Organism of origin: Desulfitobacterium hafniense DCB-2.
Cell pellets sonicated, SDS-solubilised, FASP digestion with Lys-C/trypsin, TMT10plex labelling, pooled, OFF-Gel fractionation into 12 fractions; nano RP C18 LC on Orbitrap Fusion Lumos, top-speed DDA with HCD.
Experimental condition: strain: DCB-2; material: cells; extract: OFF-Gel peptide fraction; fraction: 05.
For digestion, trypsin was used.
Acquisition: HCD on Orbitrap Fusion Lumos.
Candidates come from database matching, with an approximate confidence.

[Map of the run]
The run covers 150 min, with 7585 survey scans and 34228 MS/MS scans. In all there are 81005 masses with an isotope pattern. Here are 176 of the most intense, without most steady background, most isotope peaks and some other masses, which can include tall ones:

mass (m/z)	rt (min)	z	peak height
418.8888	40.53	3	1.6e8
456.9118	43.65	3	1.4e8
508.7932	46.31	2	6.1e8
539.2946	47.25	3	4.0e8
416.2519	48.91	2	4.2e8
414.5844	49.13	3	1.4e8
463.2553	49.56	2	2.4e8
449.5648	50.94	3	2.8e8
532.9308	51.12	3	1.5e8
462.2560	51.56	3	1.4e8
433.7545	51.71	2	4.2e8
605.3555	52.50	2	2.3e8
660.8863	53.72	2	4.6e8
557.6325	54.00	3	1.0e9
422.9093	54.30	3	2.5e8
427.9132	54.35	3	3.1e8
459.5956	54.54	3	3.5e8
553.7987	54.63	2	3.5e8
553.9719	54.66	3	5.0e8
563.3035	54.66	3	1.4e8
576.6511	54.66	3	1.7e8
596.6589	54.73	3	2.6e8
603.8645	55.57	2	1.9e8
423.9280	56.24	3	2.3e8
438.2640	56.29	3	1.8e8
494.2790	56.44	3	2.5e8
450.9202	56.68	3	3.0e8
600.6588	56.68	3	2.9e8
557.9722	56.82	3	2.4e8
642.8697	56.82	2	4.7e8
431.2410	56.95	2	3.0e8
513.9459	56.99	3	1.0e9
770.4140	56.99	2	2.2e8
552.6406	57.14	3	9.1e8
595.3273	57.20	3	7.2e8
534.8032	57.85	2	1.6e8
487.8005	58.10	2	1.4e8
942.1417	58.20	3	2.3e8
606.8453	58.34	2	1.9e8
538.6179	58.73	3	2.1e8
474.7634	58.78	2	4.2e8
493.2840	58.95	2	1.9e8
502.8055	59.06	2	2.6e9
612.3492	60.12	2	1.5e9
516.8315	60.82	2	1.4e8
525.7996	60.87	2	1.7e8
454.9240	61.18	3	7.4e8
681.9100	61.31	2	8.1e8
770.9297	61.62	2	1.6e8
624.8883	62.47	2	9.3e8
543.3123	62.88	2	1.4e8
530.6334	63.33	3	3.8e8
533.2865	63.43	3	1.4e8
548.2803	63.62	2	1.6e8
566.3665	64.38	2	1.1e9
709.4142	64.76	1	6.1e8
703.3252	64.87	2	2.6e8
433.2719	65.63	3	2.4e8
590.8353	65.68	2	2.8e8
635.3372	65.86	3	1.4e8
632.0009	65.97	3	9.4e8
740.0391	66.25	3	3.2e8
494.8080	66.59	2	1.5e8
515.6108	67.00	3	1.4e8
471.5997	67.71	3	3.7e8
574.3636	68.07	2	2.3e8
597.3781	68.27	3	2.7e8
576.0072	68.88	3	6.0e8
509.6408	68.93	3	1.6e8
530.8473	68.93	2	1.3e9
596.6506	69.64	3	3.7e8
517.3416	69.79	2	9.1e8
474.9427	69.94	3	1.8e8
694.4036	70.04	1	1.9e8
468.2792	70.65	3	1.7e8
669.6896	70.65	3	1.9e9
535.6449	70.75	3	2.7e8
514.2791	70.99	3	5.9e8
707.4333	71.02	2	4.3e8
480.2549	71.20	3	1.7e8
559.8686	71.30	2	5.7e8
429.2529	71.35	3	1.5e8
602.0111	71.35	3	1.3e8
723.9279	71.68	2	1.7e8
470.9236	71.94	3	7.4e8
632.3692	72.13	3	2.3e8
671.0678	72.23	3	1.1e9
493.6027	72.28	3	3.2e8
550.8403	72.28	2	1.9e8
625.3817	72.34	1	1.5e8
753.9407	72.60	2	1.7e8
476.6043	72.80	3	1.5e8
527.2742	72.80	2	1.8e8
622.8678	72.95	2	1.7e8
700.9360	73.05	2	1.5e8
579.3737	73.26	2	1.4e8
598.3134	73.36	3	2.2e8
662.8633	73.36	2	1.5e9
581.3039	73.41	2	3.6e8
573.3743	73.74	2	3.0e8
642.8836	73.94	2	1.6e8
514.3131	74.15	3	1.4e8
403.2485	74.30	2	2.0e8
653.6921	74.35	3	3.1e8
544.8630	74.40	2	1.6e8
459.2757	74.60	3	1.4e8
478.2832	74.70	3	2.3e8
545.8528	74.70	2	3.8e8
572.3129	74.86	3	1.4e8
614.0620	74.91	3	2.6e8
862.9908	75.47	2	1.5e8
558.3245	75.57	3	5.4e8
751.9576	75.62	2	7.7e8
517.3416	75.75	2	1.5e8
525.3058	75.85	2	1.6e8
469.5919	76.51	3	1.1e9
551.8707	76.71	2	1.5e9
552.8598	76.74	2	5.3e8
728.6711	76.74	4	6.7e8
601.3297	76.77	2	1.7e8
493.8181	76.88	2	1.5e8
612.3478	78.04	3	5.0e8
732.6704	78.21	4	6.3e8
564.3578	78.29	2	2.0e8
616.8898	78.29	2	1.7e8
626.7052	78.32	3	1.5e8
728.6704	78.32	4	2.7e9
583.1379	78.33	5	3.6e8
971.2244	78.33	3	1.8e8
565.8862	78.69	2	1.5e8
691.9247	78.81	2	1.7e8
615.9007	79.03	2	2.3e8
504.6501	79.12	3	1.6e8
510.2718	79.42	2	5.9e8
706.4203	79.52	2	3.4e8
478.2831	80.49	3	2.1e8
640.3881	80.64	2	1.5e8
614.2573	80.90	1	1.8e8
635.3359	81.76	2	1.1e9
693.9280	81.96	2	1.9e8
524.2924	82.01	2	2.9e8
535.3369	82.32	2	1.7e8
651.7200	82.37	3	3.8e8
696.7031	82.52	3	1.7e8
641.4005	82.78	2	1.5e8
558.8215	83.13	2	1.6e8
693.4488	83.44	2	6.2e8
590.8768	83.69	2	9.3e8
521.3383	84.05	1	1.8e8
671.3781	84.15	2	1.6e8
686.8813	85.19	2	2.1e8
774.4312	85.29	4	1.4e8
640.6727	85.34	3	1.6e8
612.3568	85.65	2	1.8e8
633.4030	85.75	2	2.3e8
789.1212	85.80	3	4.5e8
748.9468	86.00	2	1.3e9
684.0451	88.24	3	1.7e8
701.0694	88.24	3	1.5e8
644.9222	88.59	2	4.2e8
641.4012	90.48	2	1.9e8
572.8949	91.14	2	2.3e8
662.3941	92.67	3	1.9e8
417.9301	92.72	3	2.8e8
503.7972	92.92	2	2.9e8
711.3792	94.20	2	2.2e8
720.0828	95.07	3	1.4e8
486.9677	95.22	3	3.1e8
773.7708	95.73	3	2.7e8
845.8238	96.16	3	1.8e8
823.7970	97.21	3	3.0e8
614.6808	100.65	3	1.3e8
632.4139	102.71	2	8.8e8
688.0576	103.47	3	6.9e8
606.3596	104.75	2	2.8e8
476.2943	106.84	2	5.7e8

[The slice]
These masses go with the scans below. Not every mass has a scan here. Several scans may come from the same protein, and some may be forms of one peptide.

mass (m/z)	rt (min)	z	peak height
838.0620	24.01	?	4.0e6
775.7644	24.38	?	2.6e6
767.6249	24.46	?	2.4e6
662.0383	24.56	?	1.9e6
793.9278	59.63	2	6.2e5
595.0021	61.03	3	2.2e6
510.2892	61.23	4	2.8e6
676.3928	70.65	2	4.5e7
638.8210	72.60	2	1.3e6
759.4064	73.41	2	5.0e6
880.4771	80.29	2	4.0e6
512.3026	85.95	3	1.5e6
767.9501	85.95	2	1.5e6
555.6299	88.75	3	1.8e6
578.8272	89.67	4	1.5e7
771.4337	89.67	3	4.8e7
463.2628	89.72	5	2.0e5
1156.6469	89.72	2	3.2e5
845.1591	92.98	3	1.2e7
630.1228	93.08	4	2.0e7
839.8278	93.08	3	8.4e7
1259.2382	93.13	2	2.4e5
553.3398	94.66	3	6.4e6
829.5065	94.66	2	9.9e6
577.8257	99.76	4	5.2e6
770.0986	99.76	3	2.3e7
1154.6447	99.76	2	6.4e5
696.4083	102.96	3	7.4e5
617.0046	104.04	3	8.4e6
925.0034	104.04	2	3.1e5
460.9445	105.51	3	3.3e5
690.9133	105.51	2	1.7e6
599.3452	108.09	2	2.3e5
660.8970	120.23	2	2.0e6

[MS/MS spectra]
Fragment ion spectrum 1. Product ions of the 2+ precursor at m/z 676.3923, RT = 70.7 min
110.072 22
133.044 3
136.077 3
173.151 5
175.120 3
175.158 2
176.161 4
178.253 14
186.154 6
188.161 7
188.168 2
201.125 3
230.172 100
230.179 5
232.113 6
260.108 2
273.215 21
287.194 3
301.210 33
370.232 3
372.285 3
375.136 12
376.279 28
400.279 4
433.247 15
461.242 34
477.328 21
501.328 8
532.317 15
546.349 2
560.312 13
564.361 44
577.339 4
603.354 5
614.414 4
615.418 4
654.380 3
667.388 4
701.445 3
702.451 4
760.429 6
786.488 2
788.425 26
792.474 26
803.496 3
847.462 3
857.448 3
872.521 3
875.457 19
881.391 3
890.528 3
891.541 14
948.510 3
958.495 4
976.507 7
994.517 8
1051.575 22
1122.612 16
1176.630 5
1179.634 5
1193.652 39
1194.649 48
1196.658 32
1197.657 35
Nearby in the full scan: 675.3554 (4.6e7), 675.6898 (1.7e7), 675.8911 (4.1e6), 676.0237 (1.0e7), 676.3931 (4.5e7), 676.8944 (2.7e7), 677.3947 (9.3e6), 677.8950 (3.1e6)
Identified fragments:
| m/z | ion |
|---|---|
| 376.279 | y1 +K(tmt) |
| 477.328 | y2 +T |
| 564.361 | y3 +S |
| 792.474 | y5 +DI |
| 891.541 | y6 +V |
| 1051.575 | y7 +C(cam) |
| 301.210 | b1 +(tmt)-A |
| 461.242 | b2 +C(cam) |
| 560.312 | b3 +V |
| 788.425 | b5 +DI |
| 875.457 | b6 +S |
| 976.507 | b7 +T |
| 546.349 | y3-H2O |
| 857.448 | b6-H2O |
| 958.495 | b7-H2O |
| 273.215 | a1 |
| 433.247 | a2 |
| 532.317 | a3 |
| 760.429 | a5 |
| 847.462 | a6 |
| 948.510 | a7 |
| 667.388 | precursor-H2O++ |
| 201.125 | int. IS |
| 232.113 | int. C(cam)V-CO |
| 260.108 | int. C(cam)V |
| 375.136 | int. C(cam)VD |
| 133.044 | Imm-C(cam) |
| 230.172 | intact tag |
First choice: (tmt)-AC(cam)VDISTK(tmt) [99%]

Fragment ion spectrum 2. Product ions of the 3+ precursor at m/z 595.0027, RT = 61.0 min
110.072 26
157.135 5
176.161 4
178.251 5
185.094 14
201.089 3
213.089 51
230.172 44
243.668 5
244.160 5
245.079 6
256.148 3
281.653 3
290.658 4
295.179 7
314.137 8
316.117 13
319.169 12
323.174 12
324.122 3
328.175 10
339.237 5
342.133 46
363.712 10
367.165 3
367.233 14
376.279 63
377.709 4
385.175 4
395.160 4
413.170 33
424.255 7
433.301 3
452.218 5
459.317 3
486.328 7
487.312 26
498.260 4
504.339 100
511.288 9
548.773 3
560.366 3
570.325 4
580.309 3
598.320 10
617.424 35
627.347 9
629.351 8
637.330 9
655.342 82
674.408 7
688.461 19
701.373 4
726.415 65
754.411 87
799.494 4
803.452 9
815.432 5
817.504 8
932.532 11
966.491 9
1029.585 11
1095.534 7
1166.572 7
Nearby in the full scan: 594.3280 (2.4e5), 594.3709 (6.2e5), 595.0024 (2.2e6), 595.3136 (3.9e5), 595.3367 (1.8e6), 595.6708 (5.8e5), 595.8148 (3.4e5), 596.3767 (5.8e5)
Identified fragments:
| m/z | ion |
|---|---|
| 376.279 | y1 +K(tmt) |
| 504.339 | y2 +Q |
| 617.424 | y3 +I |
| 688.461 | y4 +A |
| 817.504 | y5 +E |
| 932.532 | y6 +D |
| 1029.585 | y7 +P |
| 367.233 | b1 +(tmt)-H |
| 424.255 | b2 +G |
| 511.288 | b3 +S |
| 256.148 | b3++ |
| 598.320 | b4 +S |
| 655.342 | b5 +G |
| 328.175 | b5++ |
| 754.411 | b6 +V |
| 377.709 | b6++ |
| 966.491 | b8 +PD |
| 1095.534 | b9 +E |
| 1166.572 | b10 +A |
| 486.328 | y2-H2O |
| 487.312 | y2-NH3 |
| 244.160 | y2-NH3++ |
| 799.494 | y5-H2O |
| 580.309 | b4-H2O |
| 290.658 | b4-H2O++ |
| 637.330 | b5-H2O |
| 319.169 | b5-H2O++ |
| 339.237 | a1 |
| 570.325 | a4 |
| 627.347 | a5 |
| 726.415 | a6 |
| 185.094 | int. PD-CO |
| 201.089 | int. EA |
| 213.089 | int. PD |
| 245.079 | int. DE |
| 316.117 | int. DEA |
| 324.122 | int. PDE-H2O |
| 342.133 | int. PDE |
| 413.170 | int. PDEA |
| 110.072 | Imm-H |
| 230.172 | intact tag |
First choice: (tmt)-HGSSGVPDEAIQK(tmt) [99%]

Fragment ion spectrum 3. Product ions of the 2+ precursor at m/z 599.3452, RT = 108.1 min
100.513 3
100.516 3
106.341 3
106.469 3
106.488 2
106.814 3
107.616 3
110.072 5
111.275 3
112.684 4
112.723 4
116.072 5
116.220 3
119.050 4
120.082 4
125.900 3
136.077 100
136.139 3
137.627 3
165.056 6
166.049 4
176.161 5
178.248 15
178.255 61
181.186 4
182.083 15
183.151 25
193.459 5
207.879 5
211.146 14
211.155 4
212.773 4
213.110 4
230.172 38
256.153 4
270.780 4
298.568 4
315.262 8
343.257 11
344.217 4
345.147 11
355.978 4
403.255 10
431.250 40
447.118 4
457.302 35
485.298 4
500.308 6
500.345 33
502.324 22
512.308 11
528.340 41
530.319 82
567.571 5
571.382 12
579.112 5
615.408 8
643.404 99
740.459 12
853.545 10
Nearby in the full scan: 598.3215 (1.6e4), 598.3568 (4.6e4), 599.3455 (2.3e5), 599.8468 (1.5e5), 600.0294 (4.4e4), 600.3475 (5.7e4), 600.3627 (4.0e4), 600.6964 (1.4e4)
Identified fragments:
| m/z | ion |
|---|---|
| 182.083 | y1 +Y |
| 345.147 | y2 +Y |
| 344.217 | b1 +(tmt)-N |
| 431.250 | b2 +S |
| 530.319 | b3 +V |
| 643.404 | b4 +I |
| 740.459 | b5 +P |
| 853.545 | b6 +I |
| 512.308 | b3-H2O |
| 403.255 | a2 |
| 502.324 | a3 |
| 615.408 | a4 |
| 183.151 | int. IP-CO |
| 211.146 | int. IP |
| 136.077 | Imm-Y |
| 230.172 | intact tag |
First choice: (tmt)-NSVIPIYY [99%]

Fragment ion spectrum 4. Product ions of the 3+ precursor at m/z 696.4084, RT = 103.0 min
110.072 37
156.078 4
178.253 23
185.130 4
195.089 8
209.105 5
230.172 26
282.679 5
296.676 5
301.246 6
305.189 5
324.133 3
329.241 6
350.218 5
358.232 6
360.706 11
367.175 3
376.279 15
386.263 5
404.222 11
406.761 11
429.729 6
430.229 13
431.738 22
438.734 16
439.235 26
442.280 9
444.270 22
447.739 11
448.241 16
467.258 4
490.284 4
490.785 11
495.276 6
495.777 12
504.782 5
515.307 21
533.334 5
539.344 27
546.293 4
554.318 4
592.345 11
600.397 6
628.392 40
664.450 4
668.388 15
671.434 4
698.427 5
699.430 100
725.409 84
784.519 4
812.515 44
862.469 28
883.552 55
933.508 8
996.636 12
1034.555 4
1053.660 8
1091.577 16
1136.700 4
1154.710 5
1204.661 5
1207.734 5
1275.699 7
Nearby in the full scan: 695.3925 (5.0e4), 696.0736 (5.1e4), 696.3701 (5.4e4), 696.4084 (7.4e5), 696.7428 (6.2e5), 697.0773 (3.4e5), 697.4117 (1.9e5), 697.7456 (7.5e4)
Identified fragments:
| m/z | ion |
|---|---|
| 376.279 | y1 +K(tmt) |
| 539.344 | y2 +Y |
| 668.388 | y3 +Q(deam) |
| 725.409 | y4 +G |
| 862.469 | y5 +H |
| 431.738 | y5++ |
| 933.508 | y6 +A |
| 467.258 | y6++ |
| 1034.555 | y7 +T |
| 1091.577 | y8 +G |
| 546.293 | y8++ |
| 1204.661 | y9 +I |
| 1275.699 | y10 +A |
| 329.241 | b1 +(tmt)-V |
| 444.270 | b2 +D |
| 515.307 | b3 +A |
| 628.392 | b4 +L |
| 699.430 | b5 +A |
| 812.515 | b6 +I |
| 883.552 | b7 +A |
| 996.636 | b8 +I |
| 1053.660 | b9 +G |
| 1154.710 | b10 +T |
| 1136.700 | b10-H2O |
| 1207.734 | b11-H2O |
| 301.246 | a1 |
| 600.397 | a4 |
| 671.434 | a5 |
| 784.519 | a6 |
| 185.130 | int. AL |
| 195.089 | int. HG |
| 209.105 | int. AH |
| 324.133 | int. HGQ(deam) |
| 367.175 | int. GTAH |
| 110.072 | Imm-H |
| 230.172 | intact tag |
First choice: (tmt)-VDALAIAIGTAHGQ(deam)YK(tmt) [99%]

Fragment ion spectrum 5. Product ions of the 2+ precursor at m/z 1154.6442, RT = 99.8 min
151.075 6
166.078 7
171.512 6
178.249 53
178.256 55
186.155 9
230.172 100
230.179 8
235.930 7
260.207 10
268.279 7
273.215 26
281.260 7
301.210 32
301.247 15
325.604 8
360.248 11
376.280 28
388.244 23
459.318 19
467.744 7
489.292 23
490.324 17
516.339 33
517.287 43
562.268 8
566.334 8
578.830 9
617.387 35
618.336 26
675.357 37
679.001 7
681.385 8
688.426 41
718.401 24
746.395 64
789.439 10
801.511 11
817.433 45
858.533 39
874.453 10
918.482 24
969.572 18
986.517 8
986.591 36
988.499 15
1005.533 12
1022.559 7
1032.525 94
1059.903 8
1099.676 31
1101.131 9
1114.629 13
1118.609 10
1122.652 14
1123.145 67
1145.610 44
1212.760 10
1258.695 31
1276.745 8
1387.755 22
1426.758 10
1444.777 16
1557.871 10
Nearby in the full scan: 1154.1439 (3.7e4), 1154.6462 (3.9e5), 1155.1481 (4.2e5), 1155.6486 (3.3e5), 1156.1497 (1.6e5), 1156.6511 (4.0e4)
Identified fragments:
| m/z | ion |
|---|---|
| 376.280 | y1 +K(tmt) |
| 681.385 | y4 +TGM(ox) |
| 301.210 | b1 +(tmt)-A |
| 388.244 | b2 +S |
| 517.287 | b3 +E |
| 618.336 | b4 +T |
| 675.357 | b5 +G |
| 746.395 | b6 +A |
| 817.433 | b7 +A |
| 918.482 | b8 +T |
| 1032.525 | b9 +N |
| 1145.610 | b10 +I |
| 1258.695 | b11 +I |
| 459.318 | y2-CH4SO |
| 516.339 | y3-CH4SO |
| 617.387 | y4-CH4SO |
| 688.426 | y5-CH4SO |
| 801.511 | y6-CH4SO |
| 858.533 | y7-CH4SO |
| 986.591 | y8-CH4SO |
| 1099.676 | y9-CH4SO |
| 1212.760 | y10-CH4SO |
| 1426.758 | b13-NH3 |
| 273.215 | a1 |
| 360.248 | a2 |
| 489.292 | a3 |
| 718.401 | a6 |
| 789.439 | a7 |
| 230.172 | intact tag |
First choice: (tmt)-ASETGAATNIIQGLATGM(ox)K(tmt) [99%]

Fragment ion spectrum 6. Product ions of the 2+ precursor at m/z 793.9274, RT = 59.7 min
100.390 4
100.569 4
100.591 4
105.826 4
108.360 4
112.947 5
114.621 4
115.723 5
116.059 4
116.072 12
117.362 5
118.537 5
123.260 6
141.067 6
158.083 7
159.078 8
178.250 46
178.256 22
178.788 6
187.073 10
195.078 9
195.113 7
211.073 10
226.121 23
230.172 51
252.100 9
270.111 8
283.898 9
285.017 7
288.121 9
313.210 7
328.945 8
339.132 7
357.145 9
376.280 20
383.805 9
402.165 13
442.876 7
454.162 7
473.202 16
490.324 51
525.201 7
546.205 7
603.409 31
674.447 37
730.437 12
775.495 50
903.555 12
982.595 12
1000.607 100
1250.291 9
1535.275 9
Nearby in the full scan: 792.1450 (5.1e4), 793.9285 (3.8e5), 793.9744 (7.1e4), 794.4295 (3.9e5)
Identified fragments:
| m/z | ion |
|---|---|
| 376.280 | y1 +K(tmt) |
| 490.324 | y2 +N |
| 603.409 | y3 +L |
| 674.447 | y4 +A |
| 775.495 | y5 +T |
| 903.555 | y6 +Q |
| 1000.607 | y7 +P |
| 159.078 | b2 +TG |
| 288.121 | b3 +E |
| 402.165 | b4 +N |
| 473.202 | b5 +A |
| 982.595 | y7-H2O |
| 141.067 | b2-H2O |
| 270.111 | b3-H2O |
| 187.073 | int. GE |
| 226.121 | int. PQ |
| 230.172 | intact tag |
First choice: TGENANPQTALNK(tmt) [99%]

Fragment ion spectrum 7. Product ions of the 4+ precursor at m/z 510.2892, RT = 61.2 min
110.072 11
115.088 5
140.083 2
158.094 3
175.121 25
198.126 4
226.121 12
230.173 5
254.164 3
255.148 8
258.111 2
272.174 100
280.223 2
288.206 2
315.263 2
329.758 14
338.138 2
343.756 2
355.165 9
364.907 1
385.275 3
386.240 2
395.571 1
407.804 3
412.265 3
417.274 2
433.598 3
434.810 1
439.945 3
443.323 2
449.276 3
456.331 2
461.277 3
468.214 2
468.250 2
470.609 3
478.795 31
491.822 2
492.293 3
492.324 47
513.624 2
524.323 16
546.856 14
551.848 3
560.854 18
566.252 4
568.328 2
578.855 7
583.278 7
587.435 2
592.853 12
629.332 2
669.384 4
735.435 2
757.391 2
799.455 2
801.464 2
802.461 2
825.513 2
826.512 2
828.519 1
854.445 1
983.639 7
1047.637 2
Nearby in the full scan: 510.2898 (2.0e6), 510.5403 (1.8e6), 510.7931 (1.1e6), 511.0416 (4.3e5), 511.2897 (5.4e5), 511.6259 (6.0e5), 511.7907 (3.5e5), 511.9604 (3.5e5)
Identified fragments:
| m/z | ion |
|---|---|
| 175.121 | y1 +R |
| 272.174 | y2 +P |
| 629.332 | y5 +EID |
| 757.391 | y6 +Q |
| 854.445 | y7 +P |
| 587.435 | b1 +(tmt)-K(tmt) |
| 343.756 | b2++ +V |
| 417.274 | b3++ +M(ox) |
| 1047.637 | b5 +VD |
| 524.323 | b5++ |
| 592.853 | b6++ +H |
| 395.571 | b6+++ |
| 470.609 | b8+++ +PQ |
| 513.624 | b9+++ +E |
| 158.094 | y1-NH3 |
| 254.164 | y2-H2O |
| 255.148 | y2-NH3 |
| 983.639 | b5-CH4SO |
| 198.126 | int. PQ-CO |
| 226.121 | int. PQ |
| 258.111 | int. QE |
| 355.165 | int. PQE |
| 468.250 | int. PQEI |
| 583.278 | int. PQEID |
| 110.072 | Imm-H |
| 230.173 | intact tag |
First choice: (tmt)-K(tmt)VM(ox)VDHPQEIDPR [99%]

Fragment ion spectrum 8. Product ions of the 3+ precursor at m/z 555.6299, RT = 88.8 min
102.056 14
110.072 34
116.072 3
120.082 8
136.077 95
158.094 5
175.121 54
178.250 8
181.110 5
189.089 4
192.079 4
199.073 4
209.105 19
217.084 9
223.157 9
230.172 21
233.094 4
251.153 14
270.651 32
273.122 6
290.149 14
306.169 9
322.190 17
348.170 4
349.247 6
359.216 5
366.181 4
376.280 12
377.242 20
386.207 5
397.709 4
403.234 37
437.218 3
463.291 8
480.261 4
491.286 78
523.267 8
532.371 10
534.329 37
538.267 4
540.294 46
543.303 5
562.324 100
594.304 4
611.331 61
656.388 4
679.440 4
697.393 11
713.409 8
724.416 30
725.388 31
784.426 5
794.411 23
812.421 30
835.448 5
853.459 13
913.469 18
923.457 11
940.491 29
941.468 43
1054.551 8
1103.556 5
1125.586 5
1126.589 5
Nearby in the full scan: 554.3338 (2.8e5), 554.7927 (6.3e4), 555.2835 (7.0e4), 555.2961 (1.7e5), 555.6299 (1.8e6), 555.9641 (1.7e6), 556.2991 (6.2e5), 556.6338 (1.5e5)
Identified fragments:
| m/z | ion |
|---|---|
| 175.121 | y1 +R |
| 290.149 | y2 +D |
| 403.234 | y3 +L |
| 540.294 | y4 +H |
| 270.651 | y4++ |
| 611.331 | y5 +A |
| 306.169 | y5++ |
| 724.416 | y6 +L |
| 853.459 | y7 +E |
| 940.491 | y8 +S |
| 1103.556 | y9 +Y |
| 377.242 | b1 +(tmt)-F |
| 491.286 | b2 +N |
| 562.324 | b3 +A |
| 725.388 | b4 +Y |
| 812.421 | b5 +S |
| 941.468 | b6 +E |
| 1054.551 | b7 +L |
| 1125.586 | b8 +A |
| 158.094 | y1-NH3 |
| 273.122 | y2-NH3 |
| 386.207 | y3-NH3 |
| 523.267 | y4-NH3 |
| 594.304 | y5-NH3 |
| 835.448 | y7-H2O |
| 794.411 | b5-H2O |
| 923.457 | b6-H2O |
| 349.247 | a1 |
| 463.291 | a2 |
| 534.329 | a3 |
| 697.393 | a4 |
| 784.426 | a5 |
| 913.469 | a6 |
| 181.110 | int. AH-CO |
| 189.089 | int. SE-CO |
| 199.073 | int. SE-H2O |
| 209.105 | int. AH |
| 217.084 | int. SE |
| 223.157 | int. HL-CO |
| 251.153 | int. HL |
| 322.190 | int. LAH |
| 366.181 | int. HLD |
| 437.218 | int. AHLD |
| 102.056 | Imm-E |
| 110.072 | Imm-H |
| 120.082 | Imm-F |
| 136.077 | Imm-Y |
| 230.172 | intact tag |
| 1126.589 | b8 13C |
First choice: (tmt)-FNAYSELAHLDR [99%]

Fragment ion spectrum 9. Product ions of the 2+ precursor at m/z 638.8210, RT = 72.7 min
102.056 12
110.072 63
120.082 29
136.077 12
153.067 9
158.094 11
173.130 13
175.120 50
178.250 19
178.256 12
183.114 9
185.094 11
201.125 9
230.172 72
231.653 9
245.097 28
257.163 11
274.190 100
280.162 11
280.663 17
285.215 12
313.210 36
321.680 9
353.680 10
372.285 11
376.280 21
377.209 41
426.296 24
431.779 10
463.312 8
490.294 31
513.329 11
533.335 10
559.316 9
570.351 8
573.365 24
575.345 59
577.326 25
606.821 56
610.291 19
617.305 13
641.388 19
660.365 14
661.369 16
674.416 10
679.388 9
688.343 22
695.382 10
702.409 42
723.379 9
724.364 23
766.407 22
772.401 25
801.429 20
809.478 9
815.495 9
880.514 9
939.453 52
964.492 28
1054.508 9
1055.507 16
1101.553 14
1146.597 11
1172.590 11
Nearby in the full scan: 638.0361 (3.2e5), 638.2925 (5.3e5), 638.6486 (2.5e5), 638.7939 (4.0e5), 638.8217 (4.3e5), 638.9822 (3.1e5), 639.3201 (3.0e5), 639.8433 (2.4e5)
Identified fragments: none
First choice: unassigned

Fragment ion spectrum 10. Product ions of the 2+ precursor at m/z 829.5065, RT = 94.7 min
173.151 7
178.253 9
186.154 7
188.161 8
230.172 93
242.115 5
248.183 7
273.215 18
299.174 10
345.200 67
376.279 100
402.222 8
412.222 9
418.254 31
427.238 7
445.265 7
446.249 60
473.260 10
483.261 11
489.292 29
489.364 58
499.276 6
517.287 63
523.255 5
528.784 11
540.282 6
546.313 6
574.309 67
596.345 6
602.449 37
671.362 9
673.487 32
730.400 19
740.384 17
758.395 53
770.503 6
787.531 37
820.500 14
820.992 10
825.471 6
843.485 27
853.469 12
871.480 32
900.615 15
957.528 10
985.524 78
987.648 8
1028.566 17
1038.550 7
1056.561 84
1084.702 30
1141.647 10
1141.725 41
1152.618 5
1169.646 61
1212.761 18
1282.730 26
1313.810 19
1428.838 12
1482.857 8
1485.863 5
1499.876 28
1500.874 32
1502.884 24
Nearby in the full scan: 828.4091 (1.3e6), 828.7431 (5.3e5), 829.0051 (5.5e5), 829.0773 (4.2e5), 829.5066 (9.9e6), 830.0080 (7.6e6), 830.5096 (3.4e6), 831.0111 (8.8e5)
Identified fragments:
| m/z | ion |
|---|---|
| 376.279 | y1 +K(tmt) |
| 489.364 | y2 +I |
| 602.449 | y3 +L |
| 673.487 | y4 +A |
| 787.531 | y5 +N |
| 900.615 | y6 +L |
| 987.648 | y7 +S |
| 1084.702 | y8 +P |
| 1141.725 | y9 +G |
| 1212.761 | y10 +A |
| 1313.810 | y11 +T |
| 345.200 | b1 +(tmt)-D |
| 446.249 | b2 +T |
| 517.287 | b3 +A |
| 574.309 | b4 +G |
| 671.362 | b5 +P |
| 758.395 | b6 +S |
| 871.480 | b7 +L |
| 985.524 | b8 +N |
| 1056.561 | b9 +A |
| 1169.646 | b10 +L |
| 1282.730 | b11 +I |
| 770.503 | y5-NH3 |
| 499.276 | b3-H2O |
| 740.384 | b6-H2O |
| 853.469 | b7-H2O |
| 1038.550 | b9-H2O |
| 1152.618 | b10-NH3 |
| 418.254 | a2 |
| 489.292 | a3 |
| 546.313 | a4 |
| 730.400 | a6 |
| 843.485 | a7 |
| 957.528 | a8 |
| 1028.566 | a9 |
| 1141.647 | a10 |
| 820.500 | precursor-H2O++ |
| 820.992 | precursor-NH3++ |
| 242.115 | int. GPS |
| 299.174 | int. LNA |
| 412.222 | int. PSLN |
| 483.261 | int. PSLNA |
| 596.345 | int. PSLNAL |
| 230.172 | intact tag |
First choice: (tmt)-DTAGPSLNALIK(tmt) [99%]

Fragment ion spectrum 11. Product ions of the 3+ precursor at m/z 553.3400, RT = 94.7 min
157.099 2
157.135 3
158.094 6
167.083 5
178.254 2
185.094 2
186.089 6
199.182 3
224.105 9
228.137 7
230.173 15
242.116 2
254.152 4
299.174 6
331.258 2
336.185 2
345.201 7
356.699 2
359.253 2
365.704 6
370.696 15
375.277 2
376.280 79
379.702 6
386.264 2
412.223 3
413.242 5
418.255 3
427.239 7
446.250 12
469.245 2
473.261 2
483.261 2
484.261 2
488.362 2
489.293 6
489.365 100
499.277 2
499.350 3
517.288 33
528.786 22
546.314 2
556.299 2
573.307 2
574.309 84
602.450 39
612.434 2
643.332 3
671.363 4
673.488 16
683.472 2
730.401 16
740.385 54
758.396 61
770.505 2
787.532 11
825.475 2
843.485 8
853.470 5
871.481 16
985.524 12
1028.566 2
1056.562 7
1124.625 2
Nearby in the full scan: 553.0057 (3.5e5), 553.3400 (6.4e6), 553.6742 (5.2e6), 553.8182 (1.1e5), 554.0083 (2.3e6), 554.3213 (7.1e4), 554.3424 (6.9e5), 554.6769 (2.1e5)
Same neutral mass as scan 10, at another charge and at about the same time. The peaks in common include scan 10's b7, b8, b9, y1, y2, y3, y4 and y5.
Identified fragments:
| m/z | ion |
|---|---|
| 376.280 | y1 +K(tmt) |
| 489.365 | y2 +I |
| 602.450 | y3 +L |
| 673.488 | y4 +A |
| 787.532 | y5 +N |
| 345.201 | b1 +(tmt)-D |
| 446.250 | b2 +T |
| 517.288 | b3 +A |
| 574.309 | b4 +G |
| 671.363 | b5 +P |
| 758.396 | b6 +S |
| 871.481 | b7 +L |
| 985.524 | b8 +N |
| 1056.562 | b9 +A |
| 359.253 | y1-NH3 |
| 770.505 | y5-NH3 |
| 499.277 | b3-H2O |
| 556.299 | b4-H2O |
| 740.385 | b6-H2O |
| 853.470 | b7-H2O |
| 418.255 | a2 |
| 489.293 | a3 |
| 546.314 | a4 |
| 730.401 | a6 |
| 843.485 | a7 |
| 1028.566 | a9 |
| 157.099 | int. PS-CO |
| 158.094 | int. NA-CO |
| 167.083 | int. PS-H2O |
| 185.094 | int. PS |
| 186.089 | int. NA |
| 224.105 | int. GPS-H2O |
| 228.137 | int. LN |
| 242.116 | int. GPS |
| 299.174 | int. LNA |
| 412.223 | int. PSLN |
| 483.261 | int. PSLNA |
| 230.173 | intact tag |
First choice: (tmt)-DTAGPSLNALIK(tmt) [99%]

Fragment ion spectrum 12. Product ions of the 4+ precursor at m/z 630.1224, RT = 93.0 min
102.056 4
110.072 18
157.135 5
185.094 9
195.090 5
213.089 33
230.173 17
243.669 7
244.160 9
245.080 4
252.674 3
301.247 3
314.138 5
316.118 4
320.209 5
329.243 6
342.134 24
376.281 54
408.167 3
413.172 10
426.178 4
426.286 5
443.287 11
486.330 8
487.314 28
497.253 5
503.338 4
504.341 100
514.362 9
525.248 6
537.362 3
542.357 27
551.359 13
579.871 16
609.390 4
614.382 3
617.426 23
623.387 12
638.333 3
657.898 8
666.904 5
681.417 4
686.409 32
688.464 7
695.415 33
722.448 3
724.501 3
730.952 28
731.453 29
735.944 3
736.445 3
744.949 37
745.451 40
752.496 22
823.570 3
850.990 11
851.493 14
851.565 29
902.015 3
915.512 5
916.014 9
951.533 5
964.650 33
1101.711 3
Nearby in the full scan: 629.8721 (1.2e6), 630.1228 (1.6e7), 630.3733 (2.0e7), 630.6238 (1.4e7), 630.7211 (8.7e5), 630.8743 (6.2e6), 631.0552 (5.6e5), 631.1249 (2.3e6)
Compared with scan 2, the neutral mass is about 734.47 Da heavier. Recurring here: that scan's y1, y2, y3 and y4. Shifted by that mass, divided by the ion's charge: scan 2's b1 to 1101.711 (b8 here), b3++ to 623.387 (b10++ here), b5++ to 695.415 (b12++ here), b6++ to 744.949 (b13++ here).
Identified fragments:
| m/z | ion |
|---|---|
| 376.281 | y1 +K(tmt) |
| 504.341 | y2 +Q |
| 252.674 | y2++ |
| 617.426 | y3 +I |
| 688.464 | y4 +A |
| 329.243 | b1 +(tmt)-V |
| 443.287 | b2 +N |
| 542.357 | b3 +V |
| 752.496 | b5 +PI |
| 851.565 | b6 +V |
| 964.650 | b7 +L |
| 1101.711 | b8 +H |
| 551.359 | b8++ |
| 579.871 | b9++ +G |
| 623.387 | b10++ +S |
| 666.904 | b11++ +S |
| 695.415 | b12++ +G |
| 744.949 | b13++ +V |
| 850.990 | b15++ +PD |
| 915.512 | b16++ +E |
| 486.330 | y2-H2O |
| 487.314 | y2-NH3 |
| 244.160 | y2-NH3++ |
| 614.382 | b10-H2O++ |
| 657.898 | b11-H2O++ |
| 686.409 | b12-H2O++ |
| 735.944 | b13-H2O++ |
| 301.247 | a1 |
| 514.362 | a3 |
| 724.501 | a5 |
| 823.570 | a6 |
| 185.094 | int. PD-CO |
| 195.090 | int. HG |
| 213.089 | int. PD |
| 245.080 | int. DE |
| 316.118 | int. DEA |
| 342.134 | int. PDE |
| 413.172 | int. PDEA |
| 102.056 | Imm-E |
| 110.072 | Imm-H |
| 230.173 | intact tag |
| 736.445 | b13-H2O++ 13C |
| 745.451 | b13++ 13C |
| 851.493 | b15++ 13C |
| 916.014 | b16++ 13C |
First choice: (tmt)-VNVPIVLHGSSGVPDEAIQK(tmt) [99%]

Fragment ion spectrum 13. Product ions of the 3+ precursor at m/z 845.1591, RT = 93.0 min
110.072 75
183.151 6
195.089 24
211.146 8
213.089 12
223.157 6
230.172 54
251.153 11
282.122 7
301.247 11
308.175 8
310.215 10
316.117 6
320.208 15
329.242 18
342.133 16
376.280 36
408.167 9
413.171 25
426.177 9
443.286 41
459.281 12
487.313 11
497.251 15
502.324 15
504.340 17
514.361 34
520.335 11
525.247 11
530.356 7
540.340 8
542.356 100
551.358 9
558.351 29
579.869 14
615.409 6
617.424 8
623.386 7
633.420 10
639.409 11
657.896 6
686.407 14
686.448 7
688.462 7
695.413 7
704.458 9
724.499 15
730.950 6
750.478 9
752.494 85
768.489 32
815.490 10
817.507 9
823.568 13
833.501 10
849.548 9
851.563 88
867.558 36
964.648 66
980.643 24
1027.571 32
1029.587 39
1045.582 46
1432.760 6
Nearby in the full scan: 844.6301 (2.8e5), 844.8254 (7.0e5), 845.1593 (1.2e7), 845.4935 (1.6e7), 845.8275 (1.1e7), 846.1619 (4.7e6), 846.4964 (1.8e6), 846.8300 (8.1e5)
Identified fragments: none
First choice: no confident match

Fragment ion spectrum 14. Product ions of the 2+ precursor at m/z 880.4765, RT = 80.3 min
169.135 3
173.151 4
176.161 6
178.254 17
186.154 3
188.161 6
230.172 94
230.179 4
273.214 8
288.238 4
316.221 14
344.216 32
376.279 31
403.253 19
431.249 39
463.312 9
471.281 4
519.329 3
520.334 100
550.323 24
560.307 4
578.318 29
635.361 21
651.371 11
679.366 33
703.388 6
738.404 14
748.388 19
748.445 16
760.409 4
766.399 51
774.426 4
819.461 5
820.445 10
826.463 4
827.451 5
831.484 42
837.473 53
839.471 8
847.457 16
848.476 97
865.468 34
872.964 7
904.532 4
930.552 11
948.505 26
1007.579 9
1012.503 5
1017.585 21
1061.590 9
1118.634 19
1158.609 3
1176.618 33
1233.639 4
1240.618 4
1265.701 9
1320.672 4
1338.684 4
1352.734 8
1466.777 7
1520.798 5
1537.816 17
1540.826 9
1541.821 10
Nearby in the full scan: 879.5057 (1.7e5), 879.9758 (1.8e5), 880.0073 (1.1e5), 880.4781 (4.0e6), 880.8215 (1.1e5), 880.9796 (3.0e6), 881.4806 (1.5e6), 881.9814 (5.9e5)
Identified fragments:
| m/z | ion |
|---|---|
| 376.279 | y1 +K(tmt) |
| 463.312 | y2 +S |
| 520.334 | y3 +G |
| 635.361 | y4 +D |
| 748.445 | y5 +I |
| 344.216 | b1 +(tmt)-N |
| 431.249 | b2 +S |
| 578.318 | b3 +F |
| 679.366 | b4 +T |
| 766.399 | b5 +S |
| 865.468 | b6 +V |
| 1012.503 | b7 +M(ox) |
| 1240.618 | b9 +ID |
| 831.484 | y6-CH4SO |
| 930.552 | y7-CH4SO |
| 1017.585 | y8-CH4SO |
| 1118.634 | y9-CH4SO |
| 1265.701 | y10-CH4SO |
| 1352.734 | y11-CH4SO |
| 560.307 | b3-H2O |
| 748.388 | b5-H2O |
| 847.457 | b6-H2O |
| 948.505 | b7-CH4SO |
| 1061.590 | b8-CH4SO |
| 1176.618 | b9-CH4SO |
| 1233.639 | b10-CH4SO |
| 1320.672 | b11-CH4SO |
| 316.221 | a1 |
| 403.253 | a2 |
| 550.323 | a3 |
| 651.371 | a4 |
| 738.404 | a5 |
| 837.473 | a6 |
| 848.476 | precursor-CH4SO++ |
| 230.172 | intact tag |
First choice: (tmt)-NSFTSVM(ox)IDGSK(tmt) [99%]

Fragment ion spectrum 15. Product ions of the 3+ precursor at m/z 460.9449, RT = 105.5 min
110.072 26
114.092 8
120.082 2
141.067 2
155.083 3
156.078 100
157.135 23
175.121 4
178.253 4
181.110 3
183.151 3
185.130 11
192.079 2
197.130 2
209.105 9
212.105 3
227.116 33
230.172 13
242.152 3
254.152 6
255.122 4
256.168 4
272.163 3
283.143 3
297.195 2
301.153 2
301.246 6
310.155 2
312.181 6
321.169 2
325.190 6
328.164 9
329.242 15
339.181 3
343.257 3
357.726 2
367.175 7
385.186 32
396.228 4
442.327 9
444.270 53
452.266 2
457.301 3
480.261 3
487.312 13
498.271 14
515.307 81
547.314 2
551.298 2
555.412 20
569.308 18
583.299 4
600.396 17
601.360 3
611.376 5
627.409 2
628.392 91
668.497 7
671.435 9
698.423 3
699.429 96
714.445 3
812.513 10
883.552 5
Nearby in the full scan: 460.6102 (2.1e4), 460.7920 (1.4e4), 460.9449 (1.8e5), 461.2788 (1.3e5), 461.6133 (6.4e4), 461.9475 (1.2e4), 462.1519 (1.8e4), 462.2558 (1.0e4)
Compared with scan 4, the neutral mass is about 706.39 Da lighter. Recurring here: scan 4's b1, b2, b3, b4, b5, b6 and b7. Shifted by that mass: that scan's y5 to 156.078 (y1 here), y6 to 227.116 (y2 here), y7 to 328.164 (y3 here), y8 to 385.186 (y4 here), y9 to 498.271 (y5 here).
Identified fragments:
| m/z | ion |
|---|---|
| 156.078 | y1 +H |
| 227.116 | y2 +A |
| 328.164 | y3 +T |
| 385.186 | y4 +G |
| 498.271 | y5 +I |
| 569.308 | y6 +A |
| 329.242 | b1 +(tmt)-V |
| 444.270 | b2 +D |
| 515.307 | b3 +A |
| 628.392 | b4 +L |
| 699.429 | b5 +A |
| 812.513 | b6 +I |
| 883.552 | b7 +A |
| 209.105 | y2-H2O |
| 310.155 | y3-H2O |
| 367.175 | y4-H2O |
| 480.261 | y5-H2O |
| 551.298 | y6-H2O |
| 301.246 | a1 |
| 487.312 | a3 |
| 600.396 | a4 |
| 671.435 | a5 |
| 157.135 | int. AL-CO |
| 185.130 | int. AL |
| 242.152 | int. AIG |
| 254.152 | int. IGT-H2O |
| 256.168 | int. ALA |
| 272.163 | int. IGT |
| 110.072 | Imm-H |
| 230.172 | intact tag |
First choice: (tmt)-VDALAIAIGTAH [99%]

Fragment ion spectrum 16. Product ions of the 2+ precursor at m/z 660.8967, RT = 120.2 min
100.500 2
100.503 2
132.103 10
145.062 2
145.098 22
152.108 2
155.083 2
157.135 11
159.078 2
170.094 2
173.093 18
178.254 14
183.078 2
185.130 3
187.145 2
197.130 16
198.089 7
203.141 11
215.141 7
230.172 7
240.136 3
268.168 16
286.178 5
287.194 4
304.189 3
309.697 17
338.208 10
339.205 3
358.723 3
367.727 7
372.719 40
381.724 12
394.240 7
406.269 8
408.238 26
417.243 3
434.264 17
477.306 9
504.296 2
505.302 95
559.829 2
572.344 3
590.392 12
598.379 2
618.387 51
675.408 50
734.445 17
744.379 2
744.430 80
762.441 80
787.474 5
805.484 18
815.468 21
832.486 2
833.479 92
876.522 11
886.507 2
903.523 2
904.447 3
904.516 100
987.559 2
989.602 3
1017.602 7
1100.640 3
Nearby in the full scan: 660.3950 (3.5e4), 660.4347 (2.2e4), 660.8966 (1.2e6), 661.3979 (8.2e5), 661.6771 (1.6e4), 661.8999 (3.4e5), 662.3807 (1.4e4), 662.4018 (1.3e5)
Identified fragments:
| m/z | ion |
|---|---|
| 132.103 | y1 +L |
| 203.141 | y2 +A |
| 304.189 | y3 +T |
| 287.194 | b1 +(tmt)-G |
| 434.264 | b2 +F |
| 505.302 | b3 +A |
| 618.387 | b4 +I |
| 675.408 | b5 +G |
| 762.441 | b6 +S |
| 833.479 | b7 +A |
| 904.516 | b8 +A |
| 1017.602 | b9 +L |
| 185.130 | y2-H2O |
| 286.178 | y3-H2O |
| 744.430 | b6-H2O |
| 815.468 | b7-H2O |
| 886.507 | b8-H2O |
| 1100.640 | b10-H2O |
| 406.269 | a2 |
| 477.306 | a3 |
| 590.392 | a4 |
| 734.445 | a6 |
| 805.484 | a7 |
| 876.522 | a8 |
| 989.602 | a9 |
| 145.062 | int. GS |
| 145.098 | int. TA-CO |
| 155.083 | int. TA-H2O |
| 159.078 | int. SA |
| 173.093 | int. TA |
| 187.145 | int. LT-CO |
| 197.130 | int. LT-H2O |
| 215.141 | int. LT |
| 230.172 | intact tag |
First choice: (tmt)-GFAIGSAALTAL [99%]

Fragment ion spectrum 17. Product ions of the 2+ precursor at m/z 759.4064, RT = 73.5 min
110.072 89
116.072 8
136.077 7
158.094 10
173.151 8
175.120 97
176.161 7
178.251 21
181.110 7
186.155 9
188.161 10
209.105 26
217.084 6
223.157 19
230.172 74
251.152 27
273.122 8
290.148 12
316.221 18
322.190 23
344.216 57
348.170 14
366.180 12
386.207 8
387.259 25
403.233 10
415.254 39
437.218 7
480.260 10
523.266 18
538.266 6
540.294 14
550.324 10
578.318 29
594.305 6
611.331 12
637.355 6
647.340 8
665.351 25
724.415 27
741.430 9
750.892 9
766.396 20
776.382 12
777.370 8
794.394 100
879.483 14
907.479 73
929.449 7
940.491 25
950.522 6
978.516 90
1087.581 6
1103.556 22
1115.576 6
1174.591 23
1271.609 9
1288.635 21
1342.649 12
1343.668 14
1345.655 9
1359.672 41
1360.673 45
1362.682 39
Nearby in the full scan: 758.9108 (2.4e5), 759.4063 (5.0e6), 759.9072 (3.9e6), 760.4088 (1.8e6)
Compared with scan 8, this peptide measures about 147.07 Da lighter. Recurring here: that scan's y1, y2, y3, y4, y5, y6, y8 and y9. Moved by the same mass: scan 8's b2 to 344.216 (b1 here), b3 to 415.254 (b2 here), b4 to 578.318 (b3 here), b5 to 665.351 (b4 here), b6 to 794.394 (b5 here).
Identified fragments:
| m/z | ion |
|---|---|
| 175.120 | y1 +R |
| 290.148 | y2 +D |
| 403.233 | y3 +L |
| 540.294 | y4 +H |
| 611.331 | y5 +A |
| 724.415 | y6 +L |
| 940.491 | y8 +SE |
| 1103.556 | y9 +Y |
| 1174.591 | y10 +A |
| 344.216 | b1 +(tmt)-N |
| 415.254 | b2 +A |
| 578.318 | b3 +Y |
| 665.351 | b4 +S |
| 794.394 | b5 +E |
| 907.479 | b6 +L |
| 978.516 | b7 +A |
| 1115.576 | b8 +H |
| 158.094 | y1-NH3 |
| 273.122 | y2-NH3 |
| 386.207 | y3-NH3 |
| 523.266 | y4-NH3 |
| 594.305 | y5-NH3 |
| 647.340 | b4-H2O |
| 776.382 | b5-H2O |
| 777.370 | b5-NH3 |
| 316.221 | a1 |
| 387.259 | a2 |
| 550.324 | a3 |
| 637.355 | a4 |
| 766.396 | a5 |
| 879.483 | a6 |
| 950.522 | a7 |
| 1087.581 | a8 |
| 750.892 | precursor-NH3++ |
| 181.110 | int. AH-CO |
| 209.105 | int. AH |
| 217.084 | int. SE |
| 223.157 | int. HL-CO |
| 251.152 | int. HL |
| 322.190 | int. LAH |
| 366.180 | int. HLD |
| 437.218 | int. AHLD |
| 110.072 | Imm-H |
| 136.077 | Imm-Y |
| 230.172 | intact tag |
First choice: (tmt)-NAYSELAHLDR [99%]

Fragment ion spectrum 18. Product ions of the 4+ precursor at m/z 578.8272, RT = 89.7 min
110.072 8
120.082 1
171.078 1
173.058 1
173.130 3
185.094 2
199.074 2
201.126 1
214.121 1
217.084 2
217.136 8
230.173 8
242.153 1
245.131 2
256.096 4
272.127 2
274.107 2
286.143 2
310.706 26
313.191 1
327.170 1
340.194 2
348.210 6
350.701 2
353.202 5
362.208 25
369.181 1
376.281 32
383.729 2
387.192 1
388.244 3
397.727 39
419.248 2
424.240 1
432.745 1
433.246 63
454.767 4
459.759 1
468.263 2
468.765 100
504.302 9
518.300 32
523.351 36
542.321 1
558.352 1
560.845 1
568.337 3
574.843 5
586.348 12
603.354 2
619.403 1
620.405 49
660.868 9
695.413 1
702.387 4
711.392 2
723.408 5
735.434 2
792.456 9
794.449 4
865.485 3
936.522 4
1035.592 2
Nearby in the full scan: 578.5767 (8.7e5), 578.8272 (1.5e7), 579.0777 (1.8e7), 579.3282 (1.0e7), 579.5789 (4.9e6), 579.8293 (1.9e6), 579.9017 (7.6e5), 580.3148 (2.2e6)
Identified fragments:
| m/z | ion |
|---|---|
| 376.281 | y1 +K(tmt) |
| 523.351 | y2 +F |
| 620.405 | y3 +P |
| 310.706 | y3++ |
| 735.434 | y4 +D |
| 792.456 | y5 +G |
| 388.244 | b2 +(tmt)-GT |
| 586.348 | b4 +PT |
| 723.408 | b5 +H |
| 362.208 | b5++ |
| 794.449 | b6 +A |
| 397.727 | b6++ |
| 865.485 | b7 +A |
| 433.246 | b7++ |
| 936.522 | b8 +A |
| 468.765 | b8++ |
| 1035.592 | b9 +V |
| 518.300 | b9++ |
| 574.843 | b10++ +I |
| 603.354 | b11++ +G |
| 660.868 | b12++ +D |
| 711.392 | b13++ +T |
| 568.337 | b4-H2O |
| 353.202 | b5-H2O++ |
| 424.240 | b7-H2O++ |
| 459.759 | b8-H2O++ |
| 702.387 | b13-H2O++ |
| 558.352 | a4 |
| 695.413 | a5 |
| 173.058 | int. GD |
| 173.130 | int. TV-CO |
| 199.074 | int. DT-H2O |
| 201.126 | int. TV |
| 214.121 | int. AAA |
| 217.084 | int. DT |
| 217.136 | int. PF-CO |
| 242.153 | int. AAV |
| 245.131 | int. PF |
| 256.096 | int. GDT-H2O |
| 272.127 | int. VGD |
| 274.107 | int. GDT |
| 286.143 | int. IGD |
| 313.191 | int. AAAV |
| 369.181 | int. VGDP |
| 387.192 | int. IGDT |
| 110.072 | Imm-H |
| 120.082 | Imm-F |
| 230.173 | intact tag |
First choice: (tmt)-GTPTHAAAVIGDTVGDPFK(tmt) [99%]

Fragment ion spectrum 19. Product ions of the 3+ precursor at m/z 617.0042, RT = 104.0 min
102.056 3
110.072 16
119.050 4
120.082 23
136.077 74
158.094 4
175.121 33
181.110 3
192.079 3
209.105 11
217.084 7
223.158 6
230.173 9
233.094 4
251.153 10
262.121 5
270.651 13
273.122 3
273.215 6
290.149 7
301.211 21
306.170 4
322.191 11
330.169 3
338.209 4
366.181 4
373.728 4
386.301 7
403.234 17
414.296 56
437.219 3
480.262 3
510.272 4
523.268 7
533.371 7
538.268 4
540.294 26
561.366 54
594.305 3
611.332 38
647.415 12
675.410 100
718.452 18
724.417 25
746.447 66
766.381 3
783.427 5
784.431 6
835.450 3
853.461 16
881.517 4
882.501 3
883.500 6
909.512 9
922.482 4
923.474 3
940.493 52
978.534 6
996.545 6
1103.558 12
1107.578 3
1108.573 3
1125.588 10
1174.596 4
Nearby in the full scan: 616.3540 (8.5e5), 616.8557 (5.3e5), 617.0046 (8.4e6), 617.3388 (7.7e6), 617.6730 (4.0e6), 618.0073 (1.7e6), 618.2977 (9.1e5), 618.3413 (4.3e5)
Compared with scan 8, the neutral mass is about 184.12 Da heavier. Recurring here: scan 8's y4, y4++, y5, y5++, y6, y7, y8 and y9. Shifted by that mass: scan 8's b1 to 561.366 (b3 here), b2 to 675.410 (b4 here), b3 to 746.447 (b5 here), b4 to 909.512 (b6 here), b5 to 996.545 (b7 here).
Identified fragments:
| m/z | ion |
|---|---|
| 175.121 | y1 +R |
| 290.149 | y2 +D |
| 403.234 | y3 +L |
| 540.294 | y4 +H |
| 270.651 | y4++ |
| 611.332 | y5 +A |
| 306.170 | y5++ |
| 724.417 | y6 +L |
| 853.461 | y7 +E |
| 940.493 | y8 +S |
| 1103.558 | y9 +Y |
| 1174.596 | y10 +A |
| 301.211 | b1 +(tmt)-A |
| 414.296 | b2 +L |
| 561.366 | b3 +F |
| 675.410 | b4 +N |
| 746.447 | b5 +A |
| 909.512 | b6 +Y |
| 996.545 | b7 +S |
| 1125.588 | b8 +E |
| 158.094 | y1-NH3 |
| 273.122 | y2-NH3 |
| 523.268 | y4-NH3 |
| 594.305 | y5-NH3 |
| 835.450 | y7-H2O |
| 922.482 | y8-H2O |
| 923.474 | y8-NH3 |
| 978.534 | b7-H2O |
| 1107.578 | b8-H2O |
| 273.215 | a1 |
| 386.301 | a2 |
| 533.371 | a3 |
| 647.415 | a4 |
| 718.452 | a5 |
| 881.517 | a6 |
| 181.110 | int. AH-CO |
| 209.105 | int. AH |
| 217.084 | int. SE |
| 223.158 | int. HL-CO |
| 251.153 | int. HL |
| 262.121 | int. FN |
| 322.191 | int. LAH |
| 330.169 | int. SEL |
| 366.181 | int. HLD |
| 437.219 | int. AHLD |
| 102.056 | Imm-E |
| 110.072 | Imm-H |
| 120.082 | Imm-F |
| 136.077 | Imm-Y |
| 230.173 | intact tag |
| 1108.573 | b8-H2O 13C |
First choice: (tmt)-ALFNAYSELAHLDR [99%]

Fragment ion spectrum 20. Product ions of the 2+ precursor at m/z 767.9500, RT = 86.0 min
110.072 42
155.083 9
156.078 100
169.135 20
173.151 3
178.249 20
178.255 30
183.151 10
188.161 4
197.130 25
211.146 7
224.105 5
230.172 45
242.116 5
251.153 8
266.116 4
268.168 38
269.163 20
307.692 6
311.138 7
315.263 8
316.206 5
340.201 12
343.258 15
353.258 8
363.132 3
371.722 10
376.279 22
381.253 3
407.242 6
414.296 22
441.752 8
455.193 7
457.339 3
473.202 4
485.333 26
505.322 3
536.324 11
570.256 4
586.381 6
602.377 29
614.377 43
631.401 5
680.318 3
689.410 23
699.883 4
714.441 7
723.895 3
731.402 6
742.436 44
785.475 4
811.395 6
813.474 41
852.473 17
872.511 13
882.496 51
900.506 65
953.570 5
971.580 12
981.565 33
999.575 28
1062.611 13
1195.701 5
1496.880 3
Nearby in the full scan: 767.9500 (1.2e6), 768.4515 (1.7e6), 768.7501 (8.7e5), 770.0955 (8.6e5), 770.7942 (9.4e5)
Identified fragments:
| m/z | ion |
|---|---|
| 156.078 | y1 +H |
| 269.163 | y2 +L |
| 340.201 | y3 +A |
| 536.324 | y5 +PV |
| 343.258 | b1 +(tmt)-L |
| 414.296 | b2 +A |
| 485.333 | b3 +A |
| 614.377 | b4 +E |
| 742.436 | b5 +Q |
| 813.474 | b6 +A |
| 900.506 | b7 +S |
| 999.575 | b8 +V |
| 1195.701 | b10 +PV |
| 251.153 | y2-H2O |
| 882.496 | b7-H2O |
| 981.565 | b8-H2O |
| 315.263 | a1 |
| 457.339 | a3 |
| 586.381 | a4 |
| 714.441 | a5 |
| 785.475 | a6 |
| 872.511 | a7 |
| 971.580 | a8 |
| 169.135 | int. VP-CO |
| 197.130 | int. VP |
| 268.168 | int. PVA |
| 381.253 | int. PVAL |
| 110.072 | Imm-H |
| 230.172 | intact tag |
First choice: (tmt)-LAAEQASVPVALH [99%]

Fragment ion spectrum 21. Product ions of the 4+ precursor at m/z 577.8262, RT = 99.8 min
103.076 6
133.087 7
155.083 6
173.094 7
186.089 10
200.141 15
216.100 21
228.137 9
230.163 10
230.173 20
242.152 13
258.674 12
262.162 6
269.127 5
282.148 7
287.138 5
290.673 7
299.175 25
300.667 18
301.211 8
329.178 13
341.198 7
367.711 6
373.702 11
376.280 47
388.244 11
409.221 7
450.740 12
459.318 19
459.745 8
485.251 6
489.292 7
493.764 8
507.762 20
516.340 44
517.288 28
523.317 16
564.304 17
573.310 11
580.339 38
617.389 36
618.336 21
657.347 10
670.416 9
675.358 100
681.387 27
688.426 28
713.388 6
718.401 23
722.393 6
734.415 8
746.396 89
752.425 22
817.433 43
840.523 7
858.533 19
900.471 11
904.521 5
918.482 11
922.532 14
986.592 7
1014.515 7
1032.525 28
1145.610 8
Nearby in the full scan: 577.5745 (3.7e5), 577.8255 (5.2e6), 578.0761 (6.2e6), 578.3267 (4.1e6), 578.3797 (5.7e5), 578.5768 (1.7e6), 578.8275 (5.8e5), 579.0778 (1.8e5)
Same neutral mass as scan 5, at another charge and at about the same time. Recurring here: scan 5's b5, b6, b7, b8, b9, b10, y1 and y4.
Identified fragments:
| m/z | ion |
|---|---|
| 376.280 | y1 +K(tmt) |
| 523.317 | y2 +M(ox) |
| 262.162 | y2++ |
| 580.339 | y3 +G |
| 290.673 | y3++ |
| 681.387 | y4 +T |
| 341.198 | y4++ |
| 752.425 | y5 +A |
| 922.532 | y7 +GL |
| 301.211 | b1 +(tmt)-A |
| 388.244 | b2 +S |
| 517.288 | b3 +E |
| 618.336 | b4 +T |
| 675.358 | b5 +G |
| 746.396 | b6 +A |
| 817.433 | b7 +A |
| 918.482 | b8 +T |
| 1032.525 | b9 +N |
| 1145.610 | b10 +I |
| 459.318 | y2-CH4SO |
| 230.163 | y2-CH4SO++ |
| 516.340 | y3-CH4SO |
| 258.674 | y3-CH4SO++ |
| 617.389 | y4-CH4SO |
| 688.426 | y5-CH4SO |
| 734.415 | y5-H2O |
| 367.711 | y5-H2O++ |
| 858.533 | y7-CH4SO |
| 904.521 | y7-H2O |
| 986.592 | y8-CH4SO |
| 657.347 | b5-H2O |
| 900.471 | b8-H2O |
| 1014.515 | b9-H2O |
| 489.292 | a3 |
| 718.401 | a6 |
| 155.083 | int. AT-H2O |
| 173.094 | int. AT |
| 186.089 | int. QG |
| 200.141 | int. NI-CO |
| 216.100 | int. TN |
| 228.137 | int. NI |
| 242.152 | int. IQ |
| 269.127 | int. ATN-H2O |
| 287.138 | int. ATN |
| 299.175 | int. IQG |
| 230.173 | intact tag |
First choice: (tmt)-ASETGAATNIIQGLATGM(ox)K(tmt) [99%]

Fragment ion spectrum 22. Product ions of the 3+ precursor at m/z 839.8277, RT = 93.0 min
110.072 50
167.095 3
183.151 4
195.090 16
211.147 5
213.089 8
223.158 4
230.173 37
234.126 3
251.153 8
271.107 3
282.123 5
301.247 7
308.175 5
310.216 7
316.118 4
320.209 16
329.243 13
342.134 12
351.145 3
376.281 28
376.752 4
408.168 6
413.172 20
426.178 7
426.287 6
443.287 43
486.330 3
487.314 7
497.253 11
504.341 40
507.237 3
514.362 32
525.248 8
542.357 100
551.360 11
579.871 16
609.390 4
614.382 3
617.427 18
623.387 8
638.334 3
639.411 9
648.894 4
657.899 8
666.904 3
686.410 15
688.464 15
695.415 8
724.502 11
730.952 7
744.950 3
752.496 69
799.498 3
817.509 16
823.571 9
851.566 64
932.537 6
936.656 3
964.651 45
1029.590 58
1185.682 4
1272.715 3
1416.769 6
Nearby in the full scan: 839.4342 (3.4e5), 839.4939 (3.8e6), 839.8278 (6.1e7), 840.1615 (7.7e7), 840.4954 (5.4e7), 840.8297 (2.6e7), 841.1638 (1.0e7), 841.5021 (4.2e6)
The same neutral mass as scan 12, in a different charge state and at about the same time. Recurring here: scan 12's b10++, b11++, b12++, b13++, y1, y2, y3 and y4.
Identified fragments:
| m/z | ion |
|---|---|
| 376.281 | y1 +K(tmt) |
| 504.341 | y2 +Q |
| 617.427 | y3 +I |
| 688.464 | y4 +A |
| 817.509 | y5 +E |
| 932.537 | y6 +D |
| 1029.590 | y7 +P |
| 1185.682 | y9 +GV |
| 1272.715 | y10 +S |
| 1416.769 | y12 +GS |
| 329.243 | b1 +(tmt)-V |
| 443.287 | b2 +N |
| 542.357 | b3 +V |
| 639.411 | b4 +P |
| 752.496 | b5 +I |
| 851.566 | b6 +V |
| 964.651 | b7 +L |
| 551.360 | b8++ +H |
| 579.871 | b9++ +G |
| 623.387 | b10++ +S |
| 666.904 | b11++ +S |
| 695.415 | b12++ +G |
| 744.950 | b13++ +V |
| 486.330 | y2-H2O |
| 487.314 | y2-NH3 |
| 799.498 | y5-H2O |
| 614.382 | b10-H2O++ |
| 657.899 | b11-H2O++ |
| 686.410 | b12-H2O++ |
| 301.247 | a1 |
| 514.362 | a3 |
| 724.502 | a5 |
| 823.571 | a6 |
| 936.656 | a7 |
| 167.095 | int. HG-CO |
| 183.151 | int. PI-CO |
| 195.090 | int. HG |
| 211.147 | int. PI |
| 213.089 | int. PD |
| 223.158 | int. LH-CO |
| 251.153 | int. LH |
| 282.123 | int. HGS |
| 308.175 | int. LHG |
| 310.216 | int. VPI |
| 316.118 | int. DEA |
| 342.134 | int. PDE |
| 413.172 | int. PDEA |
| 110.072 | Imm-H |
| 230.173 | intact tag |
First choice: (tmt)-VNVPIVLHGSSGVPDEAIQK(tmt) [99%]

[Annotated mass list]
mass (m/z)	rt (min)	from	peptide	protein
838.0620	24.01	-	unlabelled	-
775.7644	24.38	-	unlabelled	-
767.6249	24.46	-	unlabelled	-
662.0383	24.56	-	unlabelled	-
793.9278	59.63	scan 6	TGENANPQTALNK(tmt)	hppA
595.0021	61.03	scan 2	(tmt)-HGSSGVPDEAIQK(tmt)	Fructose-1,6-bisphosphate aldolase, class II (B8FZ82)
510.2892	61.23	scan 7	(tmt)-K(tmt)VM(ox)VDHPQEIDPR	Fructose-1,6-bisphosphate aldolase, class II (B8FZ82)
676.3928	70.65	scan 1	(tmt)-AC(cam)VDISTK(tmt)	hppA
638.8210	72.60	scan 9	unlabelled	-
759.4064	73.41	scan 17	(tmt)-NAYSELAHLDR	hppA
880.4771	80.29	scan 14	(tmt)-NSFTSVM(ox)IDGSK(tmt)	Fructose-1,6-bisphosphate aldolase, class II (B8FZ82)
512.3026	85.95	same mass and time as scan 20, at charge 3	(tmt)-LAAEQASVPVALH	Fructose-1,6-bisphosphate aldolase, class II (B8FZ82)
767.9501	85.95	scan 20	(tmt)-LAAEQASVPVALH	Fructose-1,6-bisphosphate aldolase, class II (B8FZ82)
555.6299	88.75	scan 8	(tmt)-FNAYSELAHLDR	hppA
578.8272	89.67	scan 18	(tmt)-GTPTHAAAVIGDTVGDPFK(tmt)	hppA
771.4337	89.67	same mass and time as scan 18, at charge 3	(tmt)-GTPTHAAAVIGDTVGDPFK(tmt)	hppA
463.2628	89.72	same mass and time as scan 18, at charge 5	(tmt)-GTPTHAAAVIGDTVGDPFK(tmt)	hppA
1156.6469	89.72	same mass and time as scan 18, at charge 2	(tmt)-GTPTHAAAVIGDTVGDPFK(tmt)	hppA
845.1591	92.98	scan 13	unlabelled	-
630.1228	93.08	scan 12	(tmt)-VNVPIVLHGSSGVPDEAIQK(tmt)	Fructose-1,6-bisphosphate aldolase, class II (B8FZ82)
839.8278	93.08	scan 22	(tmt)-VNVPIVLHGSSGVPDEAIQK(tmt)	Fructose-1,6-bisphosphate aldolase, class II (B8FZ82)
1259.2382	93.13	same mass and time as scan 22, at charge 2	(tmt)-VNVPIVLHGSSGVPDEAIQK(tmt)	Fructose-1,6-bisphosphate aldolase, class II (B8FZ82)
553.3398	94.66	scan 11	(tmt)-DTAGPSLNALIK(tmt)	hppA
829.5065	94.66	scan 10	(tmt)-DTAGPSLNALIK(tmt)	hppA
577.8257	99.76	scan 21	(tmt)-ASETGAATNIIQGLATGM(ox)K(tmt)	hppA
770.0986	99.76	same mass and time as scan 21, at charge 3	(tmt)-ASETGAATNIIQGLATGM(ox)K(tmt)	hppA
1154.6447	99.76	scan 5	(tmt)-ASETGAATNIIQGLATGM(ox)K(tmt)	hppA
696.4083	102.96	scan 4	(tmt)-VDALAIAIGTAHGQ(deam)YK(tmt)	Fructose-1,6-bisphosphate aldolase, class II (B8FZ82)
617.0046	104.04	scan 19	(tmt)-ALFNAYSELAHLDR	hppA
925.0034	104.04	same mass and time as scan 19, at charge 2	(tmt)-ALFNAYSELAHLDR	hppA
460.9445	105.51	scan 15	(tmt)-VDALAIAIGTAH	Fructose-1,6-bisphosphate aldolase, class II (B8FZ82)
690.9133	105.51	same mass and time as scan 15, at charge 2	(tmt)-VDALAIAIGTAH	Fructose-1,6-bisphosphate aldolase, class II (B8FZ82)
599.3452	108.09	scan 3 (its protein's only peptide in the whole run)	(tmt)-NSVIPIYY	Transcriptional regulator, GntR family (B8FYN0) (rests on one peptide)
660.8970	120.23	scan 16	(tmt)-GFAIGSAALTAL	hppA

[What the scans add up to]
- Scans 1, 5, 6, 8, 10, 11, 16, 17, 18, 19 and 21: 9 peptides of Putative K(+)-stimulated pyrophosphate-energized sodium pump (hppA, B8FXV7). These scans cover residues 275-287, 360-378, 463-488, 550-557 and 627-657 of its 671 residues.
- Scans 2, 4, 7, 12, 14, 15, 20 and 22: 7 peptides of Fructose-1,6-bisphosphate aldolase, class II (Dhaf_4839, B8FZ82). These scans cover residues 68-80, 96-107, 169-184, 201-220 and 245-257 of its 284 residues.